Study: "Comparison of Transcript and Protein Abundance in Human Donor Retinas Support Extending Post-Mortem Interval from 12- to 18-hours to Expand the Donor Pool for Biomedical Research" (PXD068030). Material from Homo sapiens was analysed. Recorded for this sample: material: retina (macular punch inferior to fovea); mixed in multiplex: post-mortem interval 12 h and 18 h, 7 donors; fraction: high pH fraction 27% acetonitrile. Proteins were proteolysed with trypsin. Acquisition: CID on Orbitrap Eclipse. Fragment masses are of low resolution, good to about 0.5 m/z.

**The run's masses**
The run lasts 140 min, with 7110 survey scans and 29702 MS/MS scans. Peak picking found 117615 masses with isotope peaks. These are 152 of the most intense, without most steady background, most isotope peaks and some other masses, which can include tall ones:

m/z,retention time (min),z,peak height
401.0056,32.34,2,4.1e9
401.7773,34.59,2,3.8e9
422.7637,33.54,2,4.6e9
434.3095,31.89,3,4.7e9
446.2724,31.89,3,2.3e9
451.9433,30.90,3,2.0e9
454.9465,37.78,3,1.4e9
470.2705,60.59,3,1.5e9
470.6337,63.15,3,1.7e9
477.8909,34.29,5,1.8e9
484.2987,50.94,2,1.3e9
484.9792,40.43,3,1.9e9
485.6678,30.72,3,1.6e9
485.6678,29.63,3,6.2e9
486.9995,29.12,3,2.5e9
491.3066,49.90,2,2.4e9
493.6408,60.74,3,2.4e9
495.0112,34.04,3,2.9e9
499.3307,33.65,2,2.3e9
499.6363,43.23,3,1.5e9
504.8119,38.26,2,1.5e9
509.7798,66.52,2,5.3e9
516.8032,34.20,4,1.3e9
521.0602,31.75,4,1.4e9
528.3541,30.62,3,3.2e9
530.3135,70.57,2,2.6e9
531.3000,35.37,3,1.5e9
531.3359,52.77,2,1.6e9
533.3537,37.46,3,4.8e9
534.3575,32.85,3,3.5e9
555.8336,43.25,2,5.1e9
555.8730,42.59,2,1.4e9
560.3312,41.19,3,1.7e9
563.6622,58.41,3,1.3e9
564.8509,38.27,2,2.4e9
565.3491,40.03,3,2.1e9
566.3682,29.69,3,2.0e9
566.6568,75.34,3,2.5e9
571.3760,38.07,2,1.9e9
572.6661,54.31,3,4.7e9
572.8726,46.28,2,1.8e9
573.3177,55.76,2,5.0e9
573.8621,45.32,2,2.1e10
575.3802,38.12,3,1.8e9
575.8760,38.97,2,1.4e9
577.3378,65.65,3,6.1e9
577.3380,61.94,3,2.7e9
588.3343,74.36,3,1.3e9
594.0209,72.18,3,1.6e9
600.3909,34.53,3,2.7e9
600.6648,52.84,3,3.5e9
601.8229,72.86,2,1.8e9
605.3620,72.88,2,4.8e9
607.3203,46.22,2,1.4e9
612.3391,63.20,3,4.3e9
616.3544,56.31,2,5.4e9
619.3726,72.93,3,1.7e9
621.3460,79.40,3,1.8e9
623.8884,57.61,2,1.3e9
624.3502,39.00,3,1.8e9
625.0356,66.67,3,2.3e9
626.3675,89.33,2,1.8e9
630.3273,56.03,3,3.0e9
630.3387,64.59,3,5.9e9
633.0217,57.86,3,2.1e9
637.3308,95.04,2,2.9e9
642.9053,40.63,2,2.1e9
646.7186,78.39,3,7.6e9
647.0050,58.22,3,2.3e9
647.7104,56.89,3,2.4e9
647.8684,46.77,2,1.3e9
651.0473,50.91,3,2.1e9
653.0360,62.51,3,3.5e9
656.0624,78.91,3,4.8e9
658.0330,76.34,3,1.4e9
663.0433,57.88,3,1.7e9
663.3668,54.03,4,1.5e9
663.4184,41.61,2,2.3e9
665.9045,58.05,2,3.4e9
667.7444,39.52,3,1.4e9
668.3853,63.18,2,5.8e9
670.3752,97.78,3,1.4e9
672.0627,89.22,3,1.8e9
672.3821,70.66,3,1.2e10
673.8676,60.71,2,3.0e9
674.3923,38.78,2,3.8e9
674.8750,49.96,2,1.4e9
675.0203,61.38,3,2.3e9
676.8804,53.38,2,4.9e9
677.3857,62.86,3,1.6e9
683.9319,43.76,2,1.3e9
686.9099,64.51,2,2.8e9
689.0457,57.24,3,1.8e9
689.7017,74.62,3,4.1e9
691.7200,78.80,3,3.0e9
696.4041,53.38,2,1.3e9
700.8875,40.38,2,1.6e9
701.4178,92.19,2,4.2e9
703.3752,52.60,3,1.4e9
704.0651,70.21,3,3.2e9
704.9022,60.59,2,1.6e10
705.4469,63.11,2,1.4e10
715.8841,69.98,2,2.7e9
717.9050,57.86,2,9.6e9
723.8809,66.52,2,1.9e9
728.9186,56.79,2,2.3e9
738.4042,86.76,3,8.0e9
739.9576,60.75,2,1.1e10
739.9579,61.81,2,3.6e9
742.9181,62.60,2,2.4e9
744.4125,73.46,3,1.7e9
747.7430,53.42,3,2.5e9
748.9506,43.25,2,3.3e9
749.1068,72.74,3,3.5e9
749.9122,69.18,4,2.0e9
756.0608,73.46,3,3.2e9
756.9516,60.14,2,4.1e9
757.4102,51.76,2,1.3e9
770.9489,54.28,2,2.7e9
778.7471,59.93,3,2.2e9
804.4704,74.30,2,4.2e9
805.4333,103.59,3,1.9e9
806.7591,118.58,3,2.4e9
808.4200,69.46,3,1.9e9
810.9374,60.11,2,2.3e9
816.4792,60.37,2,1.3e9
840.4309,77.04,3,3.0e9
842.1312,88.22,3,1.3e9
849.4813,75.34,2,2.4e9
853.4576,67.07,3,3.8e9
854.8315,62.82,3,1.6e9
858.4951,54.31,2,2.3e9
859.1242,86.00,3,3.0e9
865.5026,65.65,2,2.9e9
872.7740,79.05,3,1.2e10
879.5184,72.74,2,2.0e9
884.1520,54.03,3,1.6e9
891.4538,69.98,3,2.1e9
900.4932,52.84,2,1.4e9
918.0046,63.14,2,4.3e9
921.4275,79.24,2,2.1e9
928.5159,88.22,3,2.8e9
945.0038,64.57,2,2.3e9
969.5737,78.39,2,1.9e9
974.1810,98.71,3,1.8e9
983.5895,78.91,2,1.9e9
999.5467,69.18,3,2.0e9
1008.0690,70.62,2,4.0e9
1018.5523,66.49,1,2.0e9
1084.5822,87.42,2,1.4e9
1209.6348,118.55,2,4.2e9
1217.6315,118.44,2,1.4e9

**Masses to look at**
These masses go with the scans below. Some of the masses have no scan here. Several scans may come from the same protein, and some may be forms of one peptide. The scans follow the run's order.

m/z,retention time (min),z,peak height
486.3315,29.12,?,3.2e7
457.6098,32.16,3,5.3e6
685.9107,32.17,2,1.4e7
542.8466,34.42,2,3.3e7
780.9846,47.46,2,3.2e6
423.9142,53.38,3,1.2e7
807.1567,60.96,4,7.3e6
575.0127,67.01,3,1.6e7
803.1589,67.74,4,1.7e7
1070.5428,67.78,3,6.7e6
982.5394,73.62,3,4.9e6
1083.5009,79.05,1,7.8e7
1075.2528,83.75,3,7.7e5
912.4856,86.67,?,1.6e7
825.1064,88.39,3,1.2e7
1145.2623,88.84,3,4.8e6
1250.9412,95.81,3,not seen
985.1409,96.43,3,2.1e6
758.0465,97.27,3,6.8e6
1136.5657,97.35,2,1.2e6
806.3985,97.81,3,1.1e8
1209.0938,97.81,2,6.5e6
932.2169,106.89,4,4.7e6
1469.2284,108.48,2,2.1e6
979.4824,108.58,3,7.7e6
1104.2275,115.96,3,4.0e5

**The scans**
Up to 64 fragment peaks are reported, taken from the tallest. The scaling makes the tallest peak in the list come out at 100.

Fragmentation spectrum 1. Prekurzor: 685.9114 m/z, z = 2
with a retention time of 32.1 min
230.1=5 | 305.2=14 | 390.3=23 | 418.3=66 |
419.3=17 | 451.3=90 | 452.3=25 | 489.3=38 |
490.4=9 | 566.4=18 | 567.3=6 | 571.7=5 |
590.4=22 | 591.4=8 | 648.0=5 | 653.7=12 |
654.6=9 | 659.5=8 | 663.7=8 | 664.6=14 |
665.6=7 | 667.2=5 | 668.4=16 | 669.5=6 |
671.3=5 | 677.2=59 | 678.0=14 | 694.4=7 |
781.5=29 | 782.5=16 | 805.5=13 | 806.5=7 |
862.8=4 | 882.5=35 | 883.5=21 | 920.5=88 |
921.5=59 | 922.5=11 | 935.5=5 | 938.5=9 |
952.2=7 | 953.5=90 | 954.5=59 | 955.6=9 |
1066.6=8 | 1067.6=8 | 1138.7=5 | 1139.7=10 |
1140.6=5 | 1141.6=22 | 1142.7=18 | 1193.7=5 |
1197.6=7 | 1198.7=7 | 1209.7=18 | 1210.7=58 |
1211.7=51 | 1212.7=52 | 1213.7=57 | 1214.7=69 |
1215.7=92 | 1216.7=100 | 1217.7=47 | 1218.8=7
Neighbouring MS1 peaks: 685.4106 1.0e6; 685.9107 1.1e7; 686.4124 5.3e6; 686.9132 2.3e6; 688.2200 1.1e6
Fragment matches: y1 (451.3), y2 (566.4), y3 (694.4), y4 (781.5), y5 (882.5), y6 (953.5), b1 (418.3), b2 (489.3), b3 (590.4), b5 (805.5), b6 (920.5), y6-H2O (935.5), b4-H2O (659.5), a1 (390.3), precursor-H2O++ (677.2), b1 isotope (419.3), y1 isotope (452.3), b2 isotope (490.4), y2 isotope (567.3), b3 isotope (591.4), y4 isotope (782.5), b5 isotope (806.5), y5 isotope (883.5), b6 isotope (921.5), y6 isotope (954.5)
Putative IDs:
1. [TMTpro]-IATSQDK[TMTpro] (99%)
Source protein: Isoform 3 of Sodium/potassium-transporting ATPase subunit alpha-3 (ATP1A3, P13637-3)

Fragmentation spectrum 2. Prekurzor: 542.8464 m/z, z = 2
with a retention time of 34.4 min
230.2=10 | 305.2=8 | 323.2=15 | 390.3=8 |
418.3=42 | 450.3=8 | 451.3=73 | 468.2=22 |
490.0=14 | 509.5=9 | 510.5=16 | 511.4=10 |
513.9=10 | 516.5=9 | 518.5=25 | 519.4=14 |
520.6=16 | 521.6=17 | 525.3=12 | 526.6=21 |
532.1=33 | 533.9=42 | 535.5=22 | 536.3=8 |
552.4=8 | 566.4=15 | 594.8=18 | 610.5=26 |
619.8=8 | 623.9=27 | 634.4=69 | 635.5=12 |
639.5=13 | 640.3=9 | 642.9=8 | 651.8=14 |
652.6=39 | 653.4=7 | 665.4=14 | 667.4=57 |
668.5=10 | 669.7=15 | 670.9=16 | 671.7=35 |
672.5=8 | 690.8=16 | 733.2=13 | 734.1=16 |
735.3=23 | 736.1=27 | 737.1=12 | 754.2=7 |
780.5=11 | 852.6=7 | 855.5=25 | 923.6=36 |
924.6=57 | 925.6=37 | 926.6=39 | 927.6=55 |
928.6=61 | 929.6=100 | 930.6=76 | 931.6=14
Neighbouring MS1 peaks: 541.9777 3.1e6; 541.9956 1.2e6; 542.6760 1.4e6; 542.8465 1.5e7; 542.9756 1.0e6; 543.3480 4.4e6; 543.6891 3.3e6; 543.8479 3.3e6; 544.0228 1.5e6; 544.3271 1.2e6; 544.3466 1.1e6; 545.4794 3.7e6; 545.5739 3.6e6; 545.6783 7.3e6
Fragment matches: none made
Putative IDs: no peptide assigned

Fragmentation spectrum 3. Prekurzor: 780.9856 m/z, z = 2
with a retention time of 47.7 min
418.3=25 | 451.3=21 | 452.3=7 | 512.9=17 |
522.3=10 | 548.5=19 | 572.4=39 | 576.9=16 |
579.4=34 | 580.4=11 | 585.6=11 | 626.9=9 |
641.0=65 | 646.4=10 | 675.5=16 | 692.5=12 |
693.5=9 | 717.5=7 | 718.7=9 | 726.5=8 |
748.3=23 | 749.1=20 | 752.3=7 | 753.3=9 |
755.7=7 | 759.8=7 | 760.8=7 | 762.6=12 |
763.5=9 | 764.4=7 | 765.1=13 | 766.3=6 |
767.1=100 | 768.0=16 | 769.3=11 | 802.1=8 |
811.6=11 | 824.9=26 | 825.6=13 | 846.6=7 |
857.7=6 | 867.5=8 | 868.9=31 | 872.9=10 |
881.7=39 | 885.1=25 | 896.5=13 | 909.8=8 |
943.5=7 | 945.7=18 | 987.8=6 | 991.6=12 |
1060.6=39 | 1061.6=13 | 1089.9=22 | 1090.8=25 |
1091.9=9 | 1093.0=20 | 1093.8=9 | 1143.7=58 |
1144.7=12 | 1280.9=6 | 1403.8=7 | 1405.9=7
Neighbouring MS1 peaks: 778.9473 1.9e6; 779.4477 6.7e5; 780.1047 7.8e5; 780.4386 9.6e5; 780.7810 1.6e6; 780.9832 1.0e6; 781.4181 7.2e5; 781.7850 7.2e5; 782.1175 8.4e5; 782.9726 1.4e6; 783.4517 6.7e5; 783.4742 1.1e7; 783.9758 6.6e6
Fragment matches: none made
Putative IDs: unidentified

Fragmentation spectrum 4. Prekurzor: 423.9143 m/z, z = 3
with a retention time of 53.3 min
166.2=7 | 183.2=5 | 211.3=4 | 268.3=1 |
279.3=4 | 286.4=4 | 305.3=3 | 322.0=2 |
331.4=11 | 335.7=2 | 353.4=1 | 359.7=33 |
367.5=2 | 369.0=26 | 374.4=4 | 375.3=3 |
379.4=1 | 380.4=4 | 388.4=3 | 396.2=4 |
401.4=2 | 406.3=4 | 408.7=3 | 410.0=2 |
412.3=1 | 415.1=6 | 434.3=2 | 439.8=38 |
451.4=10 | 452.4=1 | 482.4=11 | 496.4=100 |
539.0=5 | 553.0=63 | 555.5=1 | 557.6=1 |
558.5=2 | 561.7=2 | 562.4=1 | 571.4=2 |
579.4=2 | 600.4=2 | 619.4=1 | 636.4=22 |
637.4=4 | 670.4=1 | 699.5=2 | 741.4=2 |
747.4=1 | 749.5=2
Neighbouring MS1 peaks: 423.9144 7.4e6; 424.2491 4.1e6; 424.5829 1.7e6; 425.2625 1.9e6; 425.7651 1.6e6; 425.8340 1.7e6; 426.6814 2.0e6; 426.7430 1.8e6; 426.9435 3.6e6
Fragment matches: y1 (166.2), y2 (279.3), y5 (600.4), b2 (571.4), b2++ (286.4), b4 (741.4), b5++ (439.8), b6++ (496.4), b6+++ (331.4), b7++ (553.0), b7+++ (369.0), a1 (406.3)
Putative IDs:
1. [TMTpro]-EHVAHLLF (99%)
Source protein: Alpha-1-acid glycoprotein 2 (ORM2, P19652)

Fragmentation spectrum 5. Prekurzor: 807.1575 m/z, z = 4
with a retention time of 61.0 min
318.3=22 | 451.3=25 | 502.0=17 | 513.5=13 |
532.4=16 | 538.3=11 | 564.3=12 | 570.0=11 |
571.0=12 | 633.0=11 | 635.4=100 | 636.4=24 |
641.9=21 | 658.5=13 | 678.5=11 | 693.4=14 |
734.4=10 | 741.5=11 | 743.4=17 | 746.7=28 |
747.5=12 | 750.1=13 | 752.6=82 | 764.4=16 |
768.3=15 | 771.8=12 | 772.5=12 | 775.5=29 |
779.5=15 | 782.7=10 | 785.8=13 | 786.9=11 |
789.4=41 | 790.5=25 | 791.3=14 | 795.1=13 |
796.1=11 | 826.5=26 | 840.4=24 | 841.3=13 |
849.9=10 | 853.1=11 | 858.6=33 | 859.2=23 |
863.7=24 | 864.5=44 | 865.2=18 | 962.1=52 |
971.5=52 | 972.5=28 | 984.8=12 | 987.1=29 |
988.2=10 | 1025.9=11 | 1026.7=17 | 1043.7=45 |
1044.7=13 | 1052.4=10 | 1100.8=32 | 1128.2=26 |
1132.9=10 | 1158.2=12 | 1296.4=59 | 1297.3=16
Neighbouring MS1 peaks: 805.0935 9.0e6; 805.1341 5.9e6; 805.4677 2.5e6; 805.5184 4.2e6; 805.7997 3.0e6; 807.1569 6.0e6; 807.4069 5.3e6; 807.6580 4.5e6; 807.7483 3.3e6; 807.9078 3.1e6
Fragment matches: y1 (451.3), y2 (538.3), y3 (635.4), y3++ (318.3), y4 (764.4), y6 (1026.7), y7++ (571.0), y14++ (1128.2), y14+++ (752.6), b2 (564.3), b4 (840.4), b5 (971.5), b11++ (987.1), b12++ (1043.7), b13++ (1100.8), b14++ (1158.2), b16++ (1296.4), b3-H2O (693.4), y3 isotope (636.4), b4 isotope (841.3), b5 isotope (972.5)
Putative IDs:
1. [TMTpro]-C[Carbamidomethyl]VFEMPNENDK[TMTpro]LNDM[Oxidation]EPSK[TMTpro] (99%)
Source protein: Vesicle-associated membrane protein-associated protein A (VAPA, Q9P0L0)

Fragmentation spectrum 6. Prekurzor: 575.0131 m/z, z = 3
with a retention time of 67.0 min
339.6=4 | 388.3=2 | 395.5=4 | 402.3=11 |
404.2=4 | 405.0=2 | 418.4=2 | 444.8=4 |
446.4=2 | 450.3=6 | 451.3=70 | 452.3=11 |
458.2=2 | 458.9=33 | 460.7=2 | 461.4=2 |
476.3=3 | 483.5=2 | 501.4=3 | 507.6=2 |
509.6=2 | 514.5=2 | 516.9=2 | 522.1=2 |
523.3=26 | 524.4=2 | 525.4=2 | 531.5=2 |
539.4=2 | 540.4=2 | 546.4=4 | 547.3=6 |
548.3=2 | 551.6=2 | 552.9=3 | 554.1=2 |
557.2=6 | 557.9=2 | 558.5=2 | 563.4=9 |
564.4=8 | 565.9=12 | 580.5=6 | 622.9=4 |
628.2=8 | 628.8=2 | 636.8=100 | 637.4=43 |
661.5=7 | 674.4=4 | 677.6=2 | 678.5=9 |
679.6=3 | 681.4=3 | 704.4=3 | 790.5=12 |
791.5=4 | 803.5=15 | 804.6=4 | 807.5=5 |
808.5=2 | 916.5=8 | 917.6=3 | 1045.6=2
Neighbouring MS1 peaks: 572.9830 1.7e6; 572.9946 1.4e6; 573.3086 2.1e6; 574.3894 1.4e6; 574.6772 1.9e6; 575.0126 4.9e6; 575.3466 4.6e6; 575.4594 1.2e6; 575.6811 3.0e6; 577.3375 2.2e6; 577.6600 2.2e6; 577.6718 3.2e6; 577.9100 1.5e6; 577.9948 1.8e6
Fragment matches: y1 (451.3), y3 (678.5), y4 (807.5), y4++ (404.2), y6++ (525.4), b1 (418.4), b3 (674.4), b4 (803.5), b4++ (402.3), b5 (916.5), b5++ (458.9), b6 (1045.6), b6++ (523.3), b8++ (636.8), y2-NH3 (547.3), y4-NH3 (790.5), b8-H2O++ (628.2), y1 isotope (452.3), y2-NH3 isotope (548.3), y3 isotope (679.6), y4-NH3 isotope (791.5), b4 isotope (804.6), y4 isotope (808.5), b5 isotope (917.6)
Putative IDs:
1. [TMTpro]-LQQEIENLK[TMTpro] (50%)
2. [TMTpro]-LQQELENLK[TMTpro] (50%)
I/L variants: identical fragment masses.
Source protein: Coiled-coil domain-containing protein 93 (CCDC93, Q567U6) (or a close relative)

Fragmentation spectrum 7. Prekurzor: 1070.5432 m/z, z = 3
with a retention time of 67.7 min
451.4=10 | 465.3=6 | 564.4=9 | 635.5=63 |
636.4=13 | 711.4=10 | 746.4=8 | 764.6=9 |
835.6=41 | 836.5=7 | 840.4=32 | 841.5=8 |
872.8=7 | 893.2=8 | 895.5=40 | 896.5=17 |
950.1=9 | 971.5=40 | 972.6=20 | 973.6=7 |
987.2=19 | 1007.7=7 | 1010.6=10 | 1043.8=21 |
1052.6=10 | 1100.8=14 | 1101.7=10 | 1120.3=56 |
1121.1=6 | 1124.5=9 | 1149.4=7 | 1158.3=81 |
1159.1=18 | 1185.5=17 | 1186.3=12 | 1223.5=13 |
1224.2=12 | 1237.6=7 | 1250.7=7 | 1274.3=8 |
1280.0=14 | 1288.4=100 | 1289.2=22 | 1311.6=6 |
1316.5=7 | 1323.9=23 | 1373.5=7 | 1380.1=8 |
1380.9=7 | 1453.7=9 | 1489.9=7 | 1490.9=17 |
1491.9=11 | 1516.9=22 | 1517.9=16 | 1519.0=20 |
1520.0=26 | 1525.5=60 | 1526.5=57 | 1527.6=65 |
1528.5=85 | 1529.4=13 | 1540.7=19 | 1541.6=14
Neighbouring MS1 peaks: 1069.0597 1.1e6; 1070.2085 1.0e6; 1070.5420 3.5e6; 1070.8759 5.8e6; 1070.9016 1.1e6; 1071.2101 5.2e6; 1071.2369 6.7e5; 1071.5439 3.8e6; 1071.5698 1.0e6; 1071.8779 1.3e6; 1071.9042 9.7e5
Against scan 5, this peptide measures about 15.99 Da lighter. Recurring here: scan 5's b5, b11++, b12++, b13++, b14++, y1, y3 and y4. Moved by the same mass, divided by the ion's charge: scan 5's b16++ to 1288.4, y6 to 1010.6, y14++ to 1120.3.
Fragment matches: y1 (451.4), y3 (635.5), y4 (764.6), y5 (895.5), y6 (1010.6), y7 (1124.5), y8 (1237.6), y9++ (835.6), y10++ (893.2), y11++ (950.1), y14++ (1120.3), y15++ (1185.5), y17++ (1323.9), y18++ (1373.5), b1 (465.3), b2 (564.4), b3 (711.4), b4 (840.4), b5 (971.5), b8 (1311.6), b10 (1540.7), b11++ (987.2), b12++ (1043.8), b13++ (1100.8), b14++ (1158.3), b15++ (1223.5), b16++ (1288.4), b18++ (1380.1), y4-H2O (746.4), y3 isotope (636.4), b4 isotope (841.5), y5 isotope (896.5), b5 isotope (972.6), b10 isotope (1541.6)
Putative IDs:
1. [TMTpro]-C[Carbamidomethyl]VFEMPNENDK[TMTpro]LNDMEPSK[TMTpro] (99%)
Source protein: Vesicle-associated membrane protein-associated protein A (VAPA, Q9P0L0)

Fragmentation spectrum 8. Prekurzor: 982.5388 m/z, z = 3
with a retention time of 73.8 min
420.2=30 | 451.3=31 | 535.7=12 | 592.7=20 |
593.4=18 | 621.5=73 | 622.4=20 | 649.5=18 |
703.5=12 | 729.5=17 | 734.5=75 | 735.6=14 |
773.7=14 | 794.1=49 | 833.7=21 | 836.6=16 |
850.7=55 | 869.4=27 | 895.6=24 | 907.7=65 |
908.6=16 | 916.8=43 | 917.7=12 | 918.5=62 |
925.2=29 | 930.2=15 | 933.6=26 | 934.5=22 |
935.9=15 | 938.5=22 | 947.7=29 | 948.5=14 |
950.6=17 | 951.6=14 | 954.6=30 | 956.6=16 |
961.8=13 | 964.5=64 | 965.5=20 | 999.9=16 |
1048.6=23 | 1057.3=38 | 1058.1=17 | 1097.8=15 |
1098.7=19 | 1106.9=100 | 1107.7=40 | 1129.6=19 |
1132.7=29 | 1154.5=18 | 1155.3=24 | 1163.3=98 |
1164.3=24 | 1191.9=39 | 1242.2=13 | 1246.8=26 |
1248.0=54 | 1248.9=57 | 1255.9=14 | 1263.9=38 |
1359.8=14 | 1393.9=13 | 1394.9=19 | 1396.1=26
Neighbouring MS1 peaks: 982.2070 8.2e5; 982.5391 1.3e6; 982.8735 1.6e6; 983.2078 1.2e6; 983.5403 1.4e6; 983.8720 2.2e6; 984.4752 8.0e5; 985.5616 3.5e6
Fragment matches: y1 (451.3), y3 (621.5), y4 (734.5), y5 (833.7), y6 (947.7), y8 (1132.7), y9 (1246.8), y10 (1359.8), y14++ (938.5), y20++ (1263.9), b1 (420.2), b4 (703.5), b6 (933.6), b9++ (649.5), b10++ (729.5), b11++ (794.1), b12++ (850.7), b13++ (907.7), b14++ (935.9), b15++ (999.9), b16++ (1057.3), b17++ (1106.9), b18++ (1163.3), b19++ (1191.9), b20++ (1248.0), b17-H2O++ (1097.8), y3 isotope (622.4), y4 isotope (735.6), y6 isotope (948.5)
Putative IDs:
1. [TMTpro]-N[Deamidated]GLLTEHNIC[Carbamidomethyl]EINGQNVIGLK[TMTpro] (95%)
Source protein: Syntenin-1 (SDCBP, O00560)

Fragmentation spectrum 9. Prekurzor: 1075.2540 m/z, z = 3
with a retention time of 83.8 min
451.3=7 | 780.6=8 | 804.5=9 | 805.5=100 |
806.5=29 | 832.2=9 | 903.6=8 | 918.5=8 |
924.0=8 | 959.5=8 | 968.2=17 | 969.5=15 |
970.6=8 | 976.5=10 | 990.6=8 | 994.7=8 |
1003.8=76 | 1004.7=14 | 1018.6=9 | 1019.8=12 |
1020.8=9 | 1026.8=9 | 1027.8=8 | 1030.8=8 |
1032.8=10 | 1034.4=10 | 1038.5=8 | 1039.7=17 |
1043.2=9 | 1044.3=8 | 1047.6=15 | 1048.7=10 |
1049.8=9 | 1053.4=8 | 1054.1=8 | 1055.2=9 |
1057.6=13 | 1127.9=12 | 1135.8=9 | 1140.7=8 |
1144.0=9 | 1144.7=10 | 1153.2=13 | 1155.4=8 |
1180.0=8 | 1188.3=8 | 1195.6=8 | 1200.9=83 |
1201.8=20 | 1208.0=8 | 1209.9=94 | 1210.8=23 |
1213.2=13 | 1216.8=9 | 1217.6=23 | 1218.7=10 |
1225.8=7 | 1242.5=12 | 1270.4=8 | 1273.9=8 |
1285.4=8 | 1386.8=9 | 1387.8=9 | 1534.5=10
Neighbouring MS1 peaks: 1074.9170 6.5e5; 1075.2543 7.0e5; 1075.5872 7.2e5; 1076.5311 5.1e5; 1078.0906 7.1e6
Fragment matches: y1 (451.3), y4 (805.5), y5 (918.5), y6 (1019.8), y8 (1217.6), y16++ (1030.8), y18++ (1127.9), b6 (969.5), b14++ (903.6), b15++ (968.2), b16++ (1003.8), b19++ (1153.2), b20++ (1209.9), b23++ (1386.8), b16-H2O++ (994.7), b17-H2O++ (1043.2), b20-H2O++ (1200.9), y4 isotope (806.5), b6 isotope (970.6), y6 isotope (1020.8), y8 isotope (1218.7)
Putative IDs:
1. [TMTpro]-LDGHELPPPIAFDVEAPTTLPPC[Carbamidomethyl]K[TMTpro] isolated at M+1 (90%)
Source protein: Nuclear RNA export factor 1 (NXF1, Q9UBU9)

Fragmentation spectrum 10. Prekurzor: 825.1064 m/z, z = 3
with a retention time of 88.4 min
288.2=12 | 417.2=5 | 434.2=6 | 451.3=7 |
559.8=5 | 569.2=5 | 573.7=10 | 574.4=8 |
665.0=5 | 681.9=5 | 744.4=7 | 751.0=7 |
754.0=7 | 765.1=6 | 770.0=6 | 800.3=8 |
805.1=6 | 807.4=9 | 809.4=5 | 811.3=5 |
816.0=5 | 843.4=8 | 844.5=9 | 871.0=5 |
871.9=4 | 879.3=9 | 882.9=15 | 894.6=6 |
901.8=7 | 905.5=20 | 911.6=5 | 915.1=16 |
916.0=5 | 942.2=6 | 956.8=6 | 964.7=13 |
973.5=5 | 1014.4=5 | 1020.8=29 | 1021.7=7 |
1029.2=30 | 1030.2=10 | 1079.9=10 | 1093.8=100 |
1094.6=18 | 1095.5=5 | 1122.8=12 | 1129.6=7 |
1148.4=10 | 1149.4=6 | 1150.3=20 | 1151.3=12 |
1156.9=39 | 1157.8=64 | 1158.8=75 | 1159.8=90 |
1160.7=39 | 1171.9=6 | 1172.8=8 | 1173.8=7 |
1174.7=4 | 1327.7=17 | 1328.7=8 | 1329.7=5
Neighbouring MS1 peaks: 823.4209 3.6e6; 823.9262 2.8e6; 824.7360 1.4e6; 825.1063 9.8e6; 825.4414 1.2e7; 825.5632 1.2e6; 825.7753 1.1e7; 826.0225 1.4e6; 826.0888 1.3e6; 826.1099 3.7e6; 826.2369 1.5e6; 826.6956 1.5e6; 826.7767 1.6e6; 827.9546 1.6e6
Fragment matches: y2 (288.2), y3 (417.2), y7 (844.5), y8 (973.5), y12 (1327.7), y17++ (1020.8), b1 (434.2), b3 (744.4), b4 (843.4), b6++ (573.7), b10++ (751.0), b12++ (879.3), b13++ (915.1), b14++ (964.7), b15++ (1029.2), b16++ (1093.8), b17++ (1150.3), b6-NH3 (1129.6), y12 isotope (1328.7)
Putative IDs:
1. [TMTpro]-EYFVFRPGSIEQAVEEIR (99%)
Source protein: Tumor protein p63-regulated gene 1-like protein (TPRG1L, Q5T0D9)

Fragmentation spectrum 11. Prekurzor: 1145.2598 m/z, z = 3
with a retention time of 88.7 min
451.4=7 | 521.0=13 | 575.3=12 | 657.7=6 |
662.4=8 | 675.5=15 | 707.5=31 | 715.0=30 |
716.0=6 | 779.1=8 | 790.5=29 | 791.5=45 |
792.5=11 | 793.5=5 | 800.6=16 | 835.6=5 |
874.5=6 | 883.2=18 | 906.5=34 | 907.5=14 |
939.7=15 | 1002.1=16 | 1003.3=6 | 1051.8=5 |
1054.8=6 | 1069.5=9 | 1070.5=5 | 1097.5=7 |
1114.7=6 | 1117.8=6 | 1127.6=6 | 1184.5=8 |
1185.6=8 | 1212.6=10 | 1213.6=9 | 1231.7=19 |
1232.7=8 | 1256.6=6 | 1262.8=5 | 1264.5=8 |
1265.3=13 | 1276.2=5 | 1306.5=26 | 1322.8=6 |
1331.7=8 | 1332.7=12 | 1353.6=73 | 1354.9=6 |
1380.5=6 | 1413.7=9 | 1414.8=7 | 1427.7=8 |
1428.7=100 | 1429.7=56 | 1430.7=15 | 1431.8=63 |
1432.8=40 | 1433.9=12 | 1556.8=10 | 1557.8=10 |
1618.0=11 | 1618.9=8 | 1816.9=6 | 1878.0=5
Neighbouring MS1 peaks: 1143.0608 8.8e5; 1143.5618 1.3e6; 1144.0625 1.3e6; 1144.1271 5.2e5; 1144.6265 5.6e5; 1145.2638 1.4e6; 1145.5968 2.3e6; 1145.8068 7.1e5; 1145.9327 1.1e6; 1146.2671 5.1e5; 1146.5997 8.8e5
Fragment matches: y1 (451.4), y4 (791.5), y5 (906.5), y6 (1069.5), y7 (1184.5), y8 (1331.7), y9 (1428.7), y9++ (715.0), y10 (1556.8), y10++ (779.1), y11++ (835.6), y12 (1816.9), y14++ (1002.1), y15++ (1051.8), y21++ (1322.8), b4 (675.5), b5 (790.5), b10 (1231.7), b11 (1332.7), b12 (1431.8), b14 (1618.0), b15++ (883.2), b16 (1878.0), b16++ (939.7), b9-H2O (1114.7), b12-H2O (1413.7), b14-H2O++ (800.6), b24++ or y23-H2O++ (1427.7), y4 isotope (792.5), y5 isotope (907.5), y6 isotope (1070.5), b10 isotope (1232.7), b12-H2O isotope (1414.8), y9 isotope (1429.7), b12 isotope (1432.8), y10 isotope (1557.8), b14 isotope (1618.9)
Putative IDs:
1. [TMTpro]-SGIIDPGSTVTVSVM[Oxidation]LQPFDYDPNEK[TMTpro] (99%)
Source protein: Vesicle-associated membrane protein-associated protein A (VAPA, Q9P0L0)

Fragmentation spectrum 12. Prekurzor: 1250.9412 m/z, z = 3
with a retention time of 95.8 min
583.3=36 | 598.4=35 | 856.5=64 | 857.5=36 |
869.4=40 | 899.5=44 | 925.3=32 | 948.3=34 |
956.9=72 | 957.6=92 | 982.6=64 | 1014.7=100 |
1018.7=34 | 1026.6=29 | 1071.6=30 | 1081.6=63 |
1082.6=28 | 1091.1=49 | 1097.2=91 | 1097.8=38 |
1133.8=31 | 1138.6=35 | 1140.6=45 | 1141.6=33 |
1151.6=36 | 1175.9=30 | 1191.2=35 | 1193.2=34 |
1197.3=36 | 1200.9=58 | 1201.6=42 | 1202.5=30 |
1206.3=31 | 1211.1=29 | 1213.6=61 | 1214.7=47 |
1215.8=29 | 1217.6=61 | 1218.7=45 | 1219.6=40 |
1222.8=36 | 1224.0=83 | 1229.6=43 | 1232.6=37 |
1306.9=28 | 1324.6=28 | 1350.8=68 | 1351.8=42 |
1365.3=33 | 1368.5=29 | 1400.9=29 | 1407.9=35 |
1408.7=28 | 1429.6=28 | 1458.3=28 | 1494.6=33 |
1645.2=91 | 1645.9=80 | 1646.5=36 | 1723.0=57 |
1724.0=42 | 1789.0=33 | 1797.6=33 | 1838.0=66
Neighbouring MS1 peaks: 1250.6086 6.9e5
Fragment matches: y5 (583.3), y8 (856.5), y11 (1217.6), y16++ (899.5), y17++ (956.9), y18++ (1014.7), y24++ (1306.9), b5 (869.4), b6 (982.6), b7 (1081.6), b8 (1138.6), b10 (1350.8), b11 (1407.9), b14 (1723.0), b15 (1838.0), y22++ or b20-H2O++ (1200.9), y8 isotope (857.5), b7 isotope (1082.6), y11 isotope (1218.7), b10 isotope (1351.8), b11 isotope (1408.7), b14 isotope (1724.0)
Putative IDs:
1. [TMTpro]-SSYLNIVGLVGSIDN[Deamidated]DFC[Carbamidomethyl]GTDM[Oxidation]TIGTDSALHR isolated at M+1 (90%)
Source protein: ATP-dependent 6-phosphofructokinase, muscle type (PFKM, P08237)

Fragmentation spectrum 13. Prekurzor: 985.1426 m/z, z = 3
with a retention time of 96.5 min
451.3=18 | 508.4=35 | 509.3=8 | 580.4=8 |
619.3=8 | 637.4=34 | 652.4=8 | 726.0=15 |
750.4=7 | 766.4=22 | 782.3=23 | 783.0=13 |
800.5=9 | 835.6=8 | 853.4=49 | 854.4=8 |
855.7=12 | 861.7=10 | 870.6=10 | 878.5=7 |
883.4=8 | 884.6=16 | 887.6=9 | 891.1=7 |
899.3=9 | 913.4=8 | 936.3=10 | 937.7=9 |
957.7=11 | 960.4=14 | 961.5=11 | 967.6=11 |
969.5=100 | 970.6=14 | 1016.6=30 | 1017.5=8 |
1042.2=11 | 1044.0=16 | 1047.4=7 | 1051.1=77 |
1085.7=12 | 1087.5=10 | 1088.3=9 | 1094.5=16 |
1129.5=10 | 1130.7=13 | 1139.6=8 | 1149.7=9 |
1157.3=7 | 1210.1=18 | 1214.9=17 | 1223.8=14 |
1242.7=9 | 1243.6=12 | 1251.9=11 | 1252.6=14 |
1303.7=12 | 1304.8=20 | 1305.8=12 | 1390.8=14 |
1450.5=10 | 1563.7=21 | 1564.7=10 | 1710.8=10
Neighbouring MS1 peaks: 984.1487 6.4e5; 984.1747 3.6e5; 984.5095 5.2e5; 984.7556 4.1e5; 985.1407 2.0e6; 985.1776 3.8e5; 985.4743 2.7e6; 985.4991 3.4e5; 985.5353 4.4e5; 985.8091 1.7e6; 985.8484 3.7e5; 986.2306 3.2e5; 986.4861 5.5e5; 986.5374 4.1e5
Fragment matches: y1 (451.3), y2 (508.4), y3 (637.4), y4 (766.4), y5 (853.4), y6 (1016.6), y8 (1243.6), y9 (1390.8), y12++ (883.4), b2 (580.4), b6 (1087.5), b8++ (652.4), b9 (1450.5), b9++ (726.0), b10 (1563.7), b10++ (782.3), b11 (1710.8), b12++ (913.4), b13++ (969.5), b14++ (1051.1), b15++ (1094.5), b17++ (1223.8), y3-H2O (619.3), b14-H2O++ (1042.2), b15-H2O++ (1085.7), y2 isotope (509.3), y5 isotope (854.4), y6 isotope (1017.5), b10 isotope (1564.7)
Putative IDs:
1. [TMTpro]-C[Carbamidomethyl]N[Deamidated]ENYTTDFIFNLYSEEGK[TMTpro] (70%)
2. [TMTpro]-C[Carbamidomethyl]NEN[Deamidated]YTTDFIFNLYSEEGK[TMTpro] (25%)
The peaks do not settle the modification site.
Source protein: ATP-dependent 6-phosphofructokinase, muscle type (PFKM, P08237)

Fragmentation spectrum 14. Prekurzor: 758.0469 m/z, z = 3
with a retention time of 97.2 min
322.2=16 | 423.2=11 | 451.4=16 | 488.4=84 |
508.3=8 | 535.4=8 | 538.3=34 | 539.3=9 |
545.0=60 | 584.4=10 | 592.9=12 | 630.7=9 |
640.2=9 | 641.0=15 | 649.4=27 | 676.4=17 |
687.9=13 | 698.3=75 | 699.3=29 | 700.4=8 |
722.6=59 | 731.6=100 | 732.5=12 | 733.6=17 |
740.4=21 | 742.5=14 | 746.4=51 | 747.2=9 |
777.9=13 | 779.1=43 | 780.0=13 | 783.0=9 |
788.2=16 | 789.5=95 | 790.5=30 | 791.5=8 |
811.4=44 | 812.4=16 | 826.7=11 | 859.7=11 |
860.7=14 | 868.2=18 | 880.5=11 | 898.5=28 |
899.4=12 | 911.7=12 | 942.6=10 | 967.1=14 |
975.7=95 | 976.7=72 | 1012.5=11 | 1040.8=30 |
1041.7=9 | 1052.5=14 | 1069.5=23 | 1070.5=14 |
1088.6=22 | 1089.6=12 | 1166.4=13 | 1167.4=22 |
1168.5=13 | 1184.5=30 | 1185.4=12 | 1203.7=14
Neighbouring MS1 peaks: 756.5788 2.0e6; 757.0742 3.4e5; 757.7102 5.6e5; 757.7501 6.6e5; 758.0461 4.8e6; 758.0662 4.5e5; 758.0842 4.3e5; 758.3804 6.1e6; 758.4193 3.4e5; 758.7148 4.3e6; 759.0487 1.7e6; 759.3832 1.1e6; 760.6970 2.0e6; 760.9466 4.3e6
Fragment matches: y2 (322.2), y3 (423.2), y4 (538.3), y5 (698.3), y6 (811.4), y7 (898.5), y8 (1012.5), y9 (1069.5), y9++ (535.4), y10 (1184.5), y10++ (592.9), y11++ (649.4), y12++ (742.5), b3 (676.4), b4 (789.5), b5++ (488.4), b6 (1088.6), b6++ (545.0), b7 (1203.7), b9++ (687.9), b10++ (731.6), b11++ (788.2), b12++ (868.2), y9-NH3 (1052.5), y10-NH3 (1167.4), b10-H2O++ (722.6), b11-H2O++ (779.1), b14-H2O++ (967.1), b15-H2O++ (1040.8), b5 or b14++ (975.7), y4 isotope (539.3), y5 isotope (699.3), b4 isotope (790.5), y6 isotope (812.4), y7 isotope (899.4), y9 isotope (1070.5), b6 isotope (1089.6), y10-NH3 isotope (1168.5), y10 isotope (1185.4)
Putative IDs:
1. [TMTpro]-LEELWLDGNSLC[Carbamidomethyl]DTFR (99%)
Source protein: Nuclear RNA export factor 1 (NXF1, Q9UBU9)

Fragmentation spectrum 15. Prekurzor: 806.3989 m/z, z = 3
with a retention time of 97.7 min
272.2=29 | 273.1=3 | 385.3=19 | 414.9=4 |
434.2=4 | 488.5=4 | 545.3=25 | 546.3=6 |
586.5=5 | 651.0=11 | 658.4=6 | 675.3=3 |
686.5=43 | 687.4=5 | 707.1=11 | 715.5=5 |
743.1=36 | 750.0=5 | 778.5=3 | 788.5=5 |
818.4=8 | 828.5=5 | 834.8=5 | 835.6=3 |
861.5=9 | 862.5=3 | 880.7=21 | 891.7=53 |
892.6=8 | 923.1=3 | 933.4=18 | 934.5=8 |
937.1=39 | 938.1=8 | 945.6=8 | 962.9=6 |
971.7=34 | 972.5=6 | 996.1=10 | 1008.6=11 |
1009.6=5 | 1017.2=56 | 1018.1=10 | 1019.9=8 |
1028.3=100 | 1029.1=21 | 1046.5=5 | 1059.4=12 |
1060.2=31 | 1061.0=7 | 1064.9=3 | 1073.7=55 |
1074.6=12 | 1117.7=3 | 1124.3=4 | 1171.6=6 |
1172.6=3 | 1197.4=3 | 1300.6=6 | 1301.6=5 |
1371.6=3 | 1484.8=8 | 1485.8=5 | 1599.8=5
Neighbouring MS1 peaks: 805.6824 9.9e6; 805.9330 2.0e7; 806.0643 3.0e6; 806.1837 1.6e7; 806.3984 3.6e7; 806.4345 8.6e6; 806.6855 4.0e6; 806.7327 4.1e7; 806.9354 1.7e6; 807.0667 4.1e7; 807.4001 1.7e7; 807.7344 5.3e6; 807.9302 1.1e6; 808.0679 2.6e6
Fragment matches: y2 (272.2), y3 (385.3), y4 (545.3), y6 (818.4), y7 (933.4), y8 (1046.5), y9 (1117.7), b1 (434.2), b3 (675.3), b5 (861.5), b6 (1008.6), b7 (1171.6), b8 (1300.6), b8++ (651.0), b9 (1371.6), b9++ (686.5), b10 (1484.8), b10++ (743.1), b11 (1599.8), b12++ (880.7), b13++ (937.1), b14++ (1017.2), b15++ (1073.7), b4-NH3 (715.5), y4 isotope (546.3), b5 isotope (862.5), y7 isotope (934.5), b6 isotope (1009.6), b7 isotope (1172.6), b8 isotope (1301.6), b10 isotope (1485.8)
Putative IDs:
1. [TMTpro]-EQLGEFYEALDC[Carbamidomethyl]LC[Carbamidomethyl]IPR (99%)
Source protein: Alpha-1-acid glycoprotein 2 (ORM2, P19652)

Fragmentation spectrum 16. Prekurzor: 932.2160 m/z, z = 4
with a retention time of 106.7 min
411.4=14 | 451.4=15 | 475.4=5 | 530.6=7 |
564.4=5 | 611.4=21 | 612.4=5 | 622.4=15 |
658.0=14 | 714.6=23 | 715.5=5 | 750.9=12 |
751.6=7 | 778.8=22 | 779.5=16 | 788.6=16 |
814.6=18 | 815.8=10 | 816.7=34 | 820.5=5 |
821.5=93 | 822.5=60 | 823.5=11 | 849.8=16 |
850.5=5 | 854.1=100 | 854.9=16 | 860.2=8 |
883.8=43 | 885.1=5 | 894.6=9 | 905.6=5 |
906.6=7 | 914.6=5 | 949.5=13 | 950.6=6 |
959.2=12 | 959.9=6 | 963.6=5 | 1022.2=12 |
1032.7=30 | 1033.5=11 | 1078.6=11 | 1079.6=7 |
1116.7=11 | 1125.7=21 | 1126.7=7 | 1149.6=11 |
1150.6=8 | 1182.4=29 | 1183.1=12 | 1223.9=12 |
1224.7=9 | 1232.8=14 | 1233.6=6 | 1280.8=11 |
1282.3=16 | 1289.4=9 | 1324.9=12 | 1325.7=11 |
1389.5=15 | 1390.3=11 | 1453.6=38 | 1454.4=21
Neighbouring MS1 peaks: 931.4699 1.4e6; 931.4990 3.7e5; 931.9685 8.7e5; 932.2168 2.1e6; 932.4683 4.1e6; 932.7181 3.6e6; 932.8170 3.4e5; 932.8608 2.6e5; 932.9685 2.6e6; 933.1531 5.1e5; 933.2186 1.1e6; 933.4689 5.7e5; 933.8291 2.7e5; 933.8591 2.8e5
Fragment matches: y1 (451.4), y2 (611.4), y4 (821.5), y4++ (411.4), y5 (949.5), y5++ (475.4), y6 (1078.6), y7 (1149.6), y12++ (905.6), b8++ (622.4), b9++ (658.0), b10++ (714.6), b11++ (778.8), b12++ (814.6), b13++ (894.6), b14++ (959.2), b15++ (1032.7), b16++ (1125.7), b17++ (1182.4), b18++ (1232.8), b19++ (1289.4), b20++ (1324.9), b21++ (1389.5), b22++ (1453.6), y2 isotope (612.4), y4 isotope (822.5), y5 isotope (950.6), y6 isotope (1079.6), y7 isotope (1150.6)
Putative IDs:
1. [TMTpro]-TQDHDENVALEAC[Carbamidomethyl]EFWLTLAEQPIC[Carbamidomethyl]K[TMTpro] (99%)
Source protein: Transportin-2 (TNPO2, O14787)

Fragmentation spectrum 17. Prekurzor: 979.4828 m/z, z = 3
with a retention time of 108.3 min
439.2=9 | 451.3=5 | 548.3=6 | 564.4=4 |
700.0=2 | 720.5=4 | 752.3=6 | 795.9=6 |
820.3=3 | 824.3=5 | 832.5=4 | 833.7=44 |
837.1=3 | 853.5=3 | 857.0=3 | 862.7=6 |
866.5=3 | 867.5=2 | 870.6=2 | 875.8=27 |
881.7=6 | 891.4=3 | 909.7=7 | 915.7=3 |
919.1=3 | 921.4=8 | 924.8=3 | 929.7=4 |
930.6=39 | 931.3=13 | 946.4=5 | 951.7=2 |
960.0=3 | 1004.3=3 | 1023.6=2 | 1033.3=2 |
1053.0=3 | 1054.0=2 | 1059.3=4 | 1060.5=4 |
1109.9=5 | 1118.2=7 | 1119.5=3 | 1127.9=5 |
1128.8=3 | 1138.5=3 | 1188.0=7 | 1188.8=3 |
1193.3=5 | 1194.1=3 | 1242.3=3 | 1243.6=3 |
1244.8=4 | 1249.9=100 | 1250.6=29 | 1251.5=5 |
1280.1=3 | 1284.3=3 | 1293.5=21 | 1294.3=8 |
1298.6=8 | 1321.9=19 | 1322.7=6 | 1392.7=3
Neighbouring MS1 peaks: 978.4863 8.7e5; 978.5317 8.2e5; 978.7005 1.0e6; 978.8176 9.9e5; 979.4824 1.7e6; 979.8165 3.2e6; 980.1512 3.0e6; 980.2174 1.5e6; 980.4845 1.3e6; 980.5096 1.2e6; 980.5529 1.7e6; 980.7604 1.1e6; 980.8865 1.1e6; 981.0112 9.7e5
Fragment matches: y4 (439.2), y7 (820.3), y8 (891.4), y10 (1119.5), y15++ (875.8), y19++ (1053.0), b5 (832.5), b20++ (1249.9), b21++ (1293.5), b22++ (1321.9)
Putative IDs:
1. [TMTpro]-GVEIEGPLSTETNWDIAHMISGFE (99%)
Source protein: Proteasome subunit beta type-4 (PSMB4, P28070)

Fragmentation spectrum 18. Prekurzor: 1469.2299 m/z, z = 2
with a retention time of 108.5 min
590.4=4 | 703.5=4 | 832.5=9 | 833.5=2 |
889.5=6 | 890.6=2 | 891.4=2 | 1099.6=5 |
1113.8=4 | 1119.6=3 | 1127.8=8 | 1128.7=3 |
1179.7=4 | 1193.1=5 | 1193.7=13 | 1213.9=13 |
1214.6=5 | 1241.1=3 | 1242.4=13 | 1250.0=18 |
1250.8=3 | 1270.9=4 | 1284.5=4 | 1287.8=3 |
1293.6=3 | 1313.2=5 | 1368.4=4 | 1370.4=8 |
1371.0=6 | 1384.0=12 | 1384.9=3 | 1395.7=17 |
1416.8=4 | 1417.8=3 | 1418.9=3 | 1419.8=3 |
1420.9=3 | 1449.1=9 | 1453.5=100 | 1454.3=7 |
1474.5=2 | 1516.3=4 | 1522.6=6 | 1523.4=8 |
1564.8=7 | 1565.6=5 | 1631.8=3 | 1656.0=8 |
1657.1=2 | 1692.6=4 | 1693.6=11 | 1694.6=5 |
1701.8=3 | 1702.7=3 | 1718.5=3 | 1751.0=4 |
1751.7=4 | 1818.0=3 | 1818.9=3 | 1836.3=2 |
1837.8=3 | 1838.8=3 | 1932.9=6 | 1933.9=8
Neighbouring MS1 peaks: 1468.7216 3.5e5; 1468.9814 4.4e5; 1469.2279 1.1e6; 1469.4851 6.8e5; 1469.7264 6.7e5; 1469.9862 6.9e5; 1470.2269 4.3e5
Fragment matches: y8 (891.4), y10 (1119.6), y15 (1751.0), y16 (1837.8), b3 (590.4), b4 (703.5), b5 (832.5), b6 (889.5), b8 (1099.6), b10 (1287.8), b11 (1416.8), b14 (1818.0), b18++ (1127.8), b20++ (1250.0), b23++ (1395.7), b5 isotope (833.5), b6 isotope (890.6), b11 isotope (1417.8), b14 isotope (1818.9), y16 isotope (1838.8)
Putative IDs:
1. [TMTpro]-GVEIEGPLSTETNWDIAHMISGFE isolated at M+1 (90%)
Source protein: Proteasome subunit beta type-4 (PSMB4, P28070)

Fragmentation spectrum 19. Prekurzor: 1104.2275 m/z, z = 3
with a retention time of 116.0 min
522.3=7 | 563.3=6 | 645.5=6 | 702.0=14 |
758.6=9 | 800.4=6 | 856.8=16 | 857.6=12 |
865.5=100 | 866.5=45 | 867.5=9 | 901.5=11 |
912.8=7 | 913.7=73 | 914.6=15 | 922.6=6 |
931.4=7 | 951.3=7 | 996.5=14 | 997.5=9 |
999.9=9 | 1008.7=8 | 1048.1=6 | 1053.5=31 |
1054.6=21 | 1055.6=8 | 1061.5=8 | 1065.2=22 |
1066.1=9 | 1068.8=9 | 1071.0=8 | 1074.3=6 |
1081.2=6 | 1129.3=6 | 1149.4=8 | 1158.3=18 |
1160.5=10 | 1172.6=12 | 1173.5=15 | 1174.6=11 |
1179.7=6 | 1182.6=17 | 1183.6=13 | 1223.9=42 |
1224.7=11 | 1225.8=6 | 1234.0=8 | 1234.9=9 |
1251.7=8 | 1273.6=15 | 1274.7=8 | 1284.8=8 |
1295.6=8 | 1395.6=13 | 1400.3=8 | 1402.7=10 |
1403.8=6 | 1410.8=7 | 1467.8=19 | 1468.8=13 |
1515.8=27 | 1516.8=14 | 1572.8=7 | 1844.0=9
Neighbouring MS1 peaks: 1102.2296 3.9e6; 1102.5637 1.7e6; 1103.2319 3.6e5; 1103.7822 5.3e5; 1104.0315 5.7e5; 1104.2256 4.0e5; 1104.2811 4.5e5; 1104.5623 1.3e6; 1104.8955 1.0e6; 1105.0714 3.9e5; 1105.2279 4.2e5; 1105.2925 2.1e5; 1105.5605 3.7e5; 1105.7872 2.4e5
Fragment matches: y4 (522.3), y7 (865.5), y8 (996.5), y9 (1053.5), y10 (1182.6), y11 (1295.6), y12 (1410.8), y13 (1467.8), b2 (563.3), b5 (901.5), b6 (1061.5), b7 (1160.5), b8 (1273.6), b9 (1402.7), b9++ (702.0), b10 (1515.8), b10++ (758.6), b11 (1572.8), b14 (1844.0), b14++ (922.6), b15++ (951.3), b16++ (1008.7), b17++ (1065.2), b19++ (1158.3), b20++ (1223.9), b23++ (1395.6), b14-H2O++ (913.7), y7 isotope (866.5), y8 isotope (997.5), y9 isotope (1054.6), y10 isotope (1183.6), b8 isotope (1274.7), b9 isotope (1403.8), y13 isotope (1468.8), b10 isotope (1516.8)
Putative IDs:
1. [TMTpro]-EEPQIC[Carbamidomethyl]VIELGGTIGDIEGMPFVEAFR (99%)
Source protein: CTP synthase 2 (CTPS2, Q9NRF8)

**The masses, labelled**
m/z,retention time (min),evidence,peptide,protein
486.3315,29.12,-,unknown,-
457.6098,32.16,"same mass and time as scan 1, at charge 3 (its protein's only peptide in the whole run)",[TMTpro]-IATSQDK[TMTpro],ATP1A3 (rests on one peptide)
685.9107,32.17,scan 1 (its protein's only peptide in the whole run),[TMTpro]-IATSQDK[TMTpro],ATP1A3 (rests on one peptide)
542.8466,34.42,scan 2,unknown,-
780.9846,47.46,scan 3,unknown,-
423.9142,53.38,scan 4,[TMTpro]-EHVAHLLF,ORM2
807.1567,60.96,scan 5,[TMTpro]-C[Carbamidomethyl]VFEMPNENDK[TMTpro]LNDM[Oxidation]EPSK[TMTpro],VAPA
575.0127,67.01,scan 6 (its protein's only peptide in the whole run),[TMTpro]-LQQEIENLK[TMTpro] (I or L uncertain),CCDC93 (or a close relative) (rests on one peptide)
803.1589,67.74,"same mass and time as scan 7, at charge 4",[TMTpro]-C[Carbamidomethyl]VFEMPNENDK[TMTpro]LNDMEPSK[TMTpro],VAPA
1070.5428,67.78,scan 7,[TMTpro]-C[Carbamidomethyl]VFEMPNENDK[TMTpro]LNDMEPSK[TMTpro],VAPA
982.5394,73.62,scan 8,[TMTpro]-N[Deamidated]GLLTEHNIC[Carbamidomethyl]EINGQNVIGLK[TMTpro],SDCBP
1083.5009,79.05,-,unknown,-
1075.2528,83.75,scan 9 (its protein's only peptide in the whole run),[TMTpro]-LDGHELPPPIAFDVEAPTTLPPC[Carbamidomethyl]K[TMTpro] isolated at M+1,NXF1 (rests on one peptide)
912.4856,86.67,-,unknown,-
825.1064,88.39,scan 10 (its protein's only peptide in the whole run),[TMTpro]-EYFVFRPGSIEQAVEEIR,TPRG1L (rests on one peptide)
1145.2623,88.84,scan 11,[TMTpro]-SGIIDPGSTVTVSVM[Oxidation]LQPFDYDPNEK[TMTpro],VAPA
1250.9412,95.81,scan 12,[TMTpro]-SSYLNIVGLVGSIDN[Deamidated]DFC[Carbamidomethyl]GTDM[Oxidation]TIGTDSALHR isolated at M+1,PFKM
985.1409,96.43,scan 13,[TMTpro]-C[Carbamidomethyl]N[Deamidated]ENYTTDFIFNLYSEEGK[TMTpro] (site uncertain),PFKM
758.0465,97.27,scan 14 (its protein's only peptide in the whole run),[TMTpro]-LEELWLDGNSLC[Carbamidomethyl]DTFR,NXF1 (rests on one peptide)
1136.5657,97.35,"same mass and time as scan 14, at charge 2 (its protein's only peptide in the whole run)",[TMTpro]-LEELWLDGNSLC[Carbamidomethyl]DTFR,NXF1 (rests on one peptide)
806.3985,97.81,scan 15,[TMTpro]-EQLGEFYEALDC[Carbamidomethyl]LC[Carbamidomethyl]IPR,ORM2
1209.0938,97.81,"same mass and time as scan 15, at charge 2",[TMTpro]-EQLGEFYEALDC[Carbamidomethyl]LC[Carbamidomethyl]IPR,ORM2
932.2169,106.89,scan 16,[TMTpro]-TQDHDENVALEAC[Carbamidomethyl]EFWLTLAEQPIC[Carbamidomethyl]K[TMTpro],TNPO2
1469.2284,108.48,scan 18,[TMTpro]-GVEIEGPLSTETNWDIAHMISGFE isolated at M+1,PSMB4
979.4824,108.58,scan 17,[TMTpro]-GVEIEGPLSTETNWDIAHMISGFE,PSMB4
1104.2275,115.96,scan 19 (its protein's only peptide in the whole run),[TMTpro]-EEPQIC[Carbamidomethyl]VIELGGTIGDIEGMPFVEAFR,CTPS2 (rests on one peptide)

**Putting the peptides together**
- Scans 4 and 15: 2 peptides of Alpha-1-acid glycoprotein 2 (ORM2, P19652). These scans cover residues 114-121 and 154-170 of its 201 residues.
- Scans 5, 7 and 11: 2 peptides of Vesicle-associated membrane protein-associated protein A (VAPA, Q9P0L0). These scans cover residues 65-90 and 128-146 of its 249 residues.
- Scans 9 and 14: 2 peptides of Nuclear RNA export factor 1 (NXF1, Q9UBU9). These scans cover residues 317-332 and 351-374 of its 619 residues.
- Scans 12 and 13: 2 peptides of ATP-dependent 6-phosphofructokinase, muscle type (PFKM, P08237). These scans cover residues 153-184 and 631-649 of its 780 residues.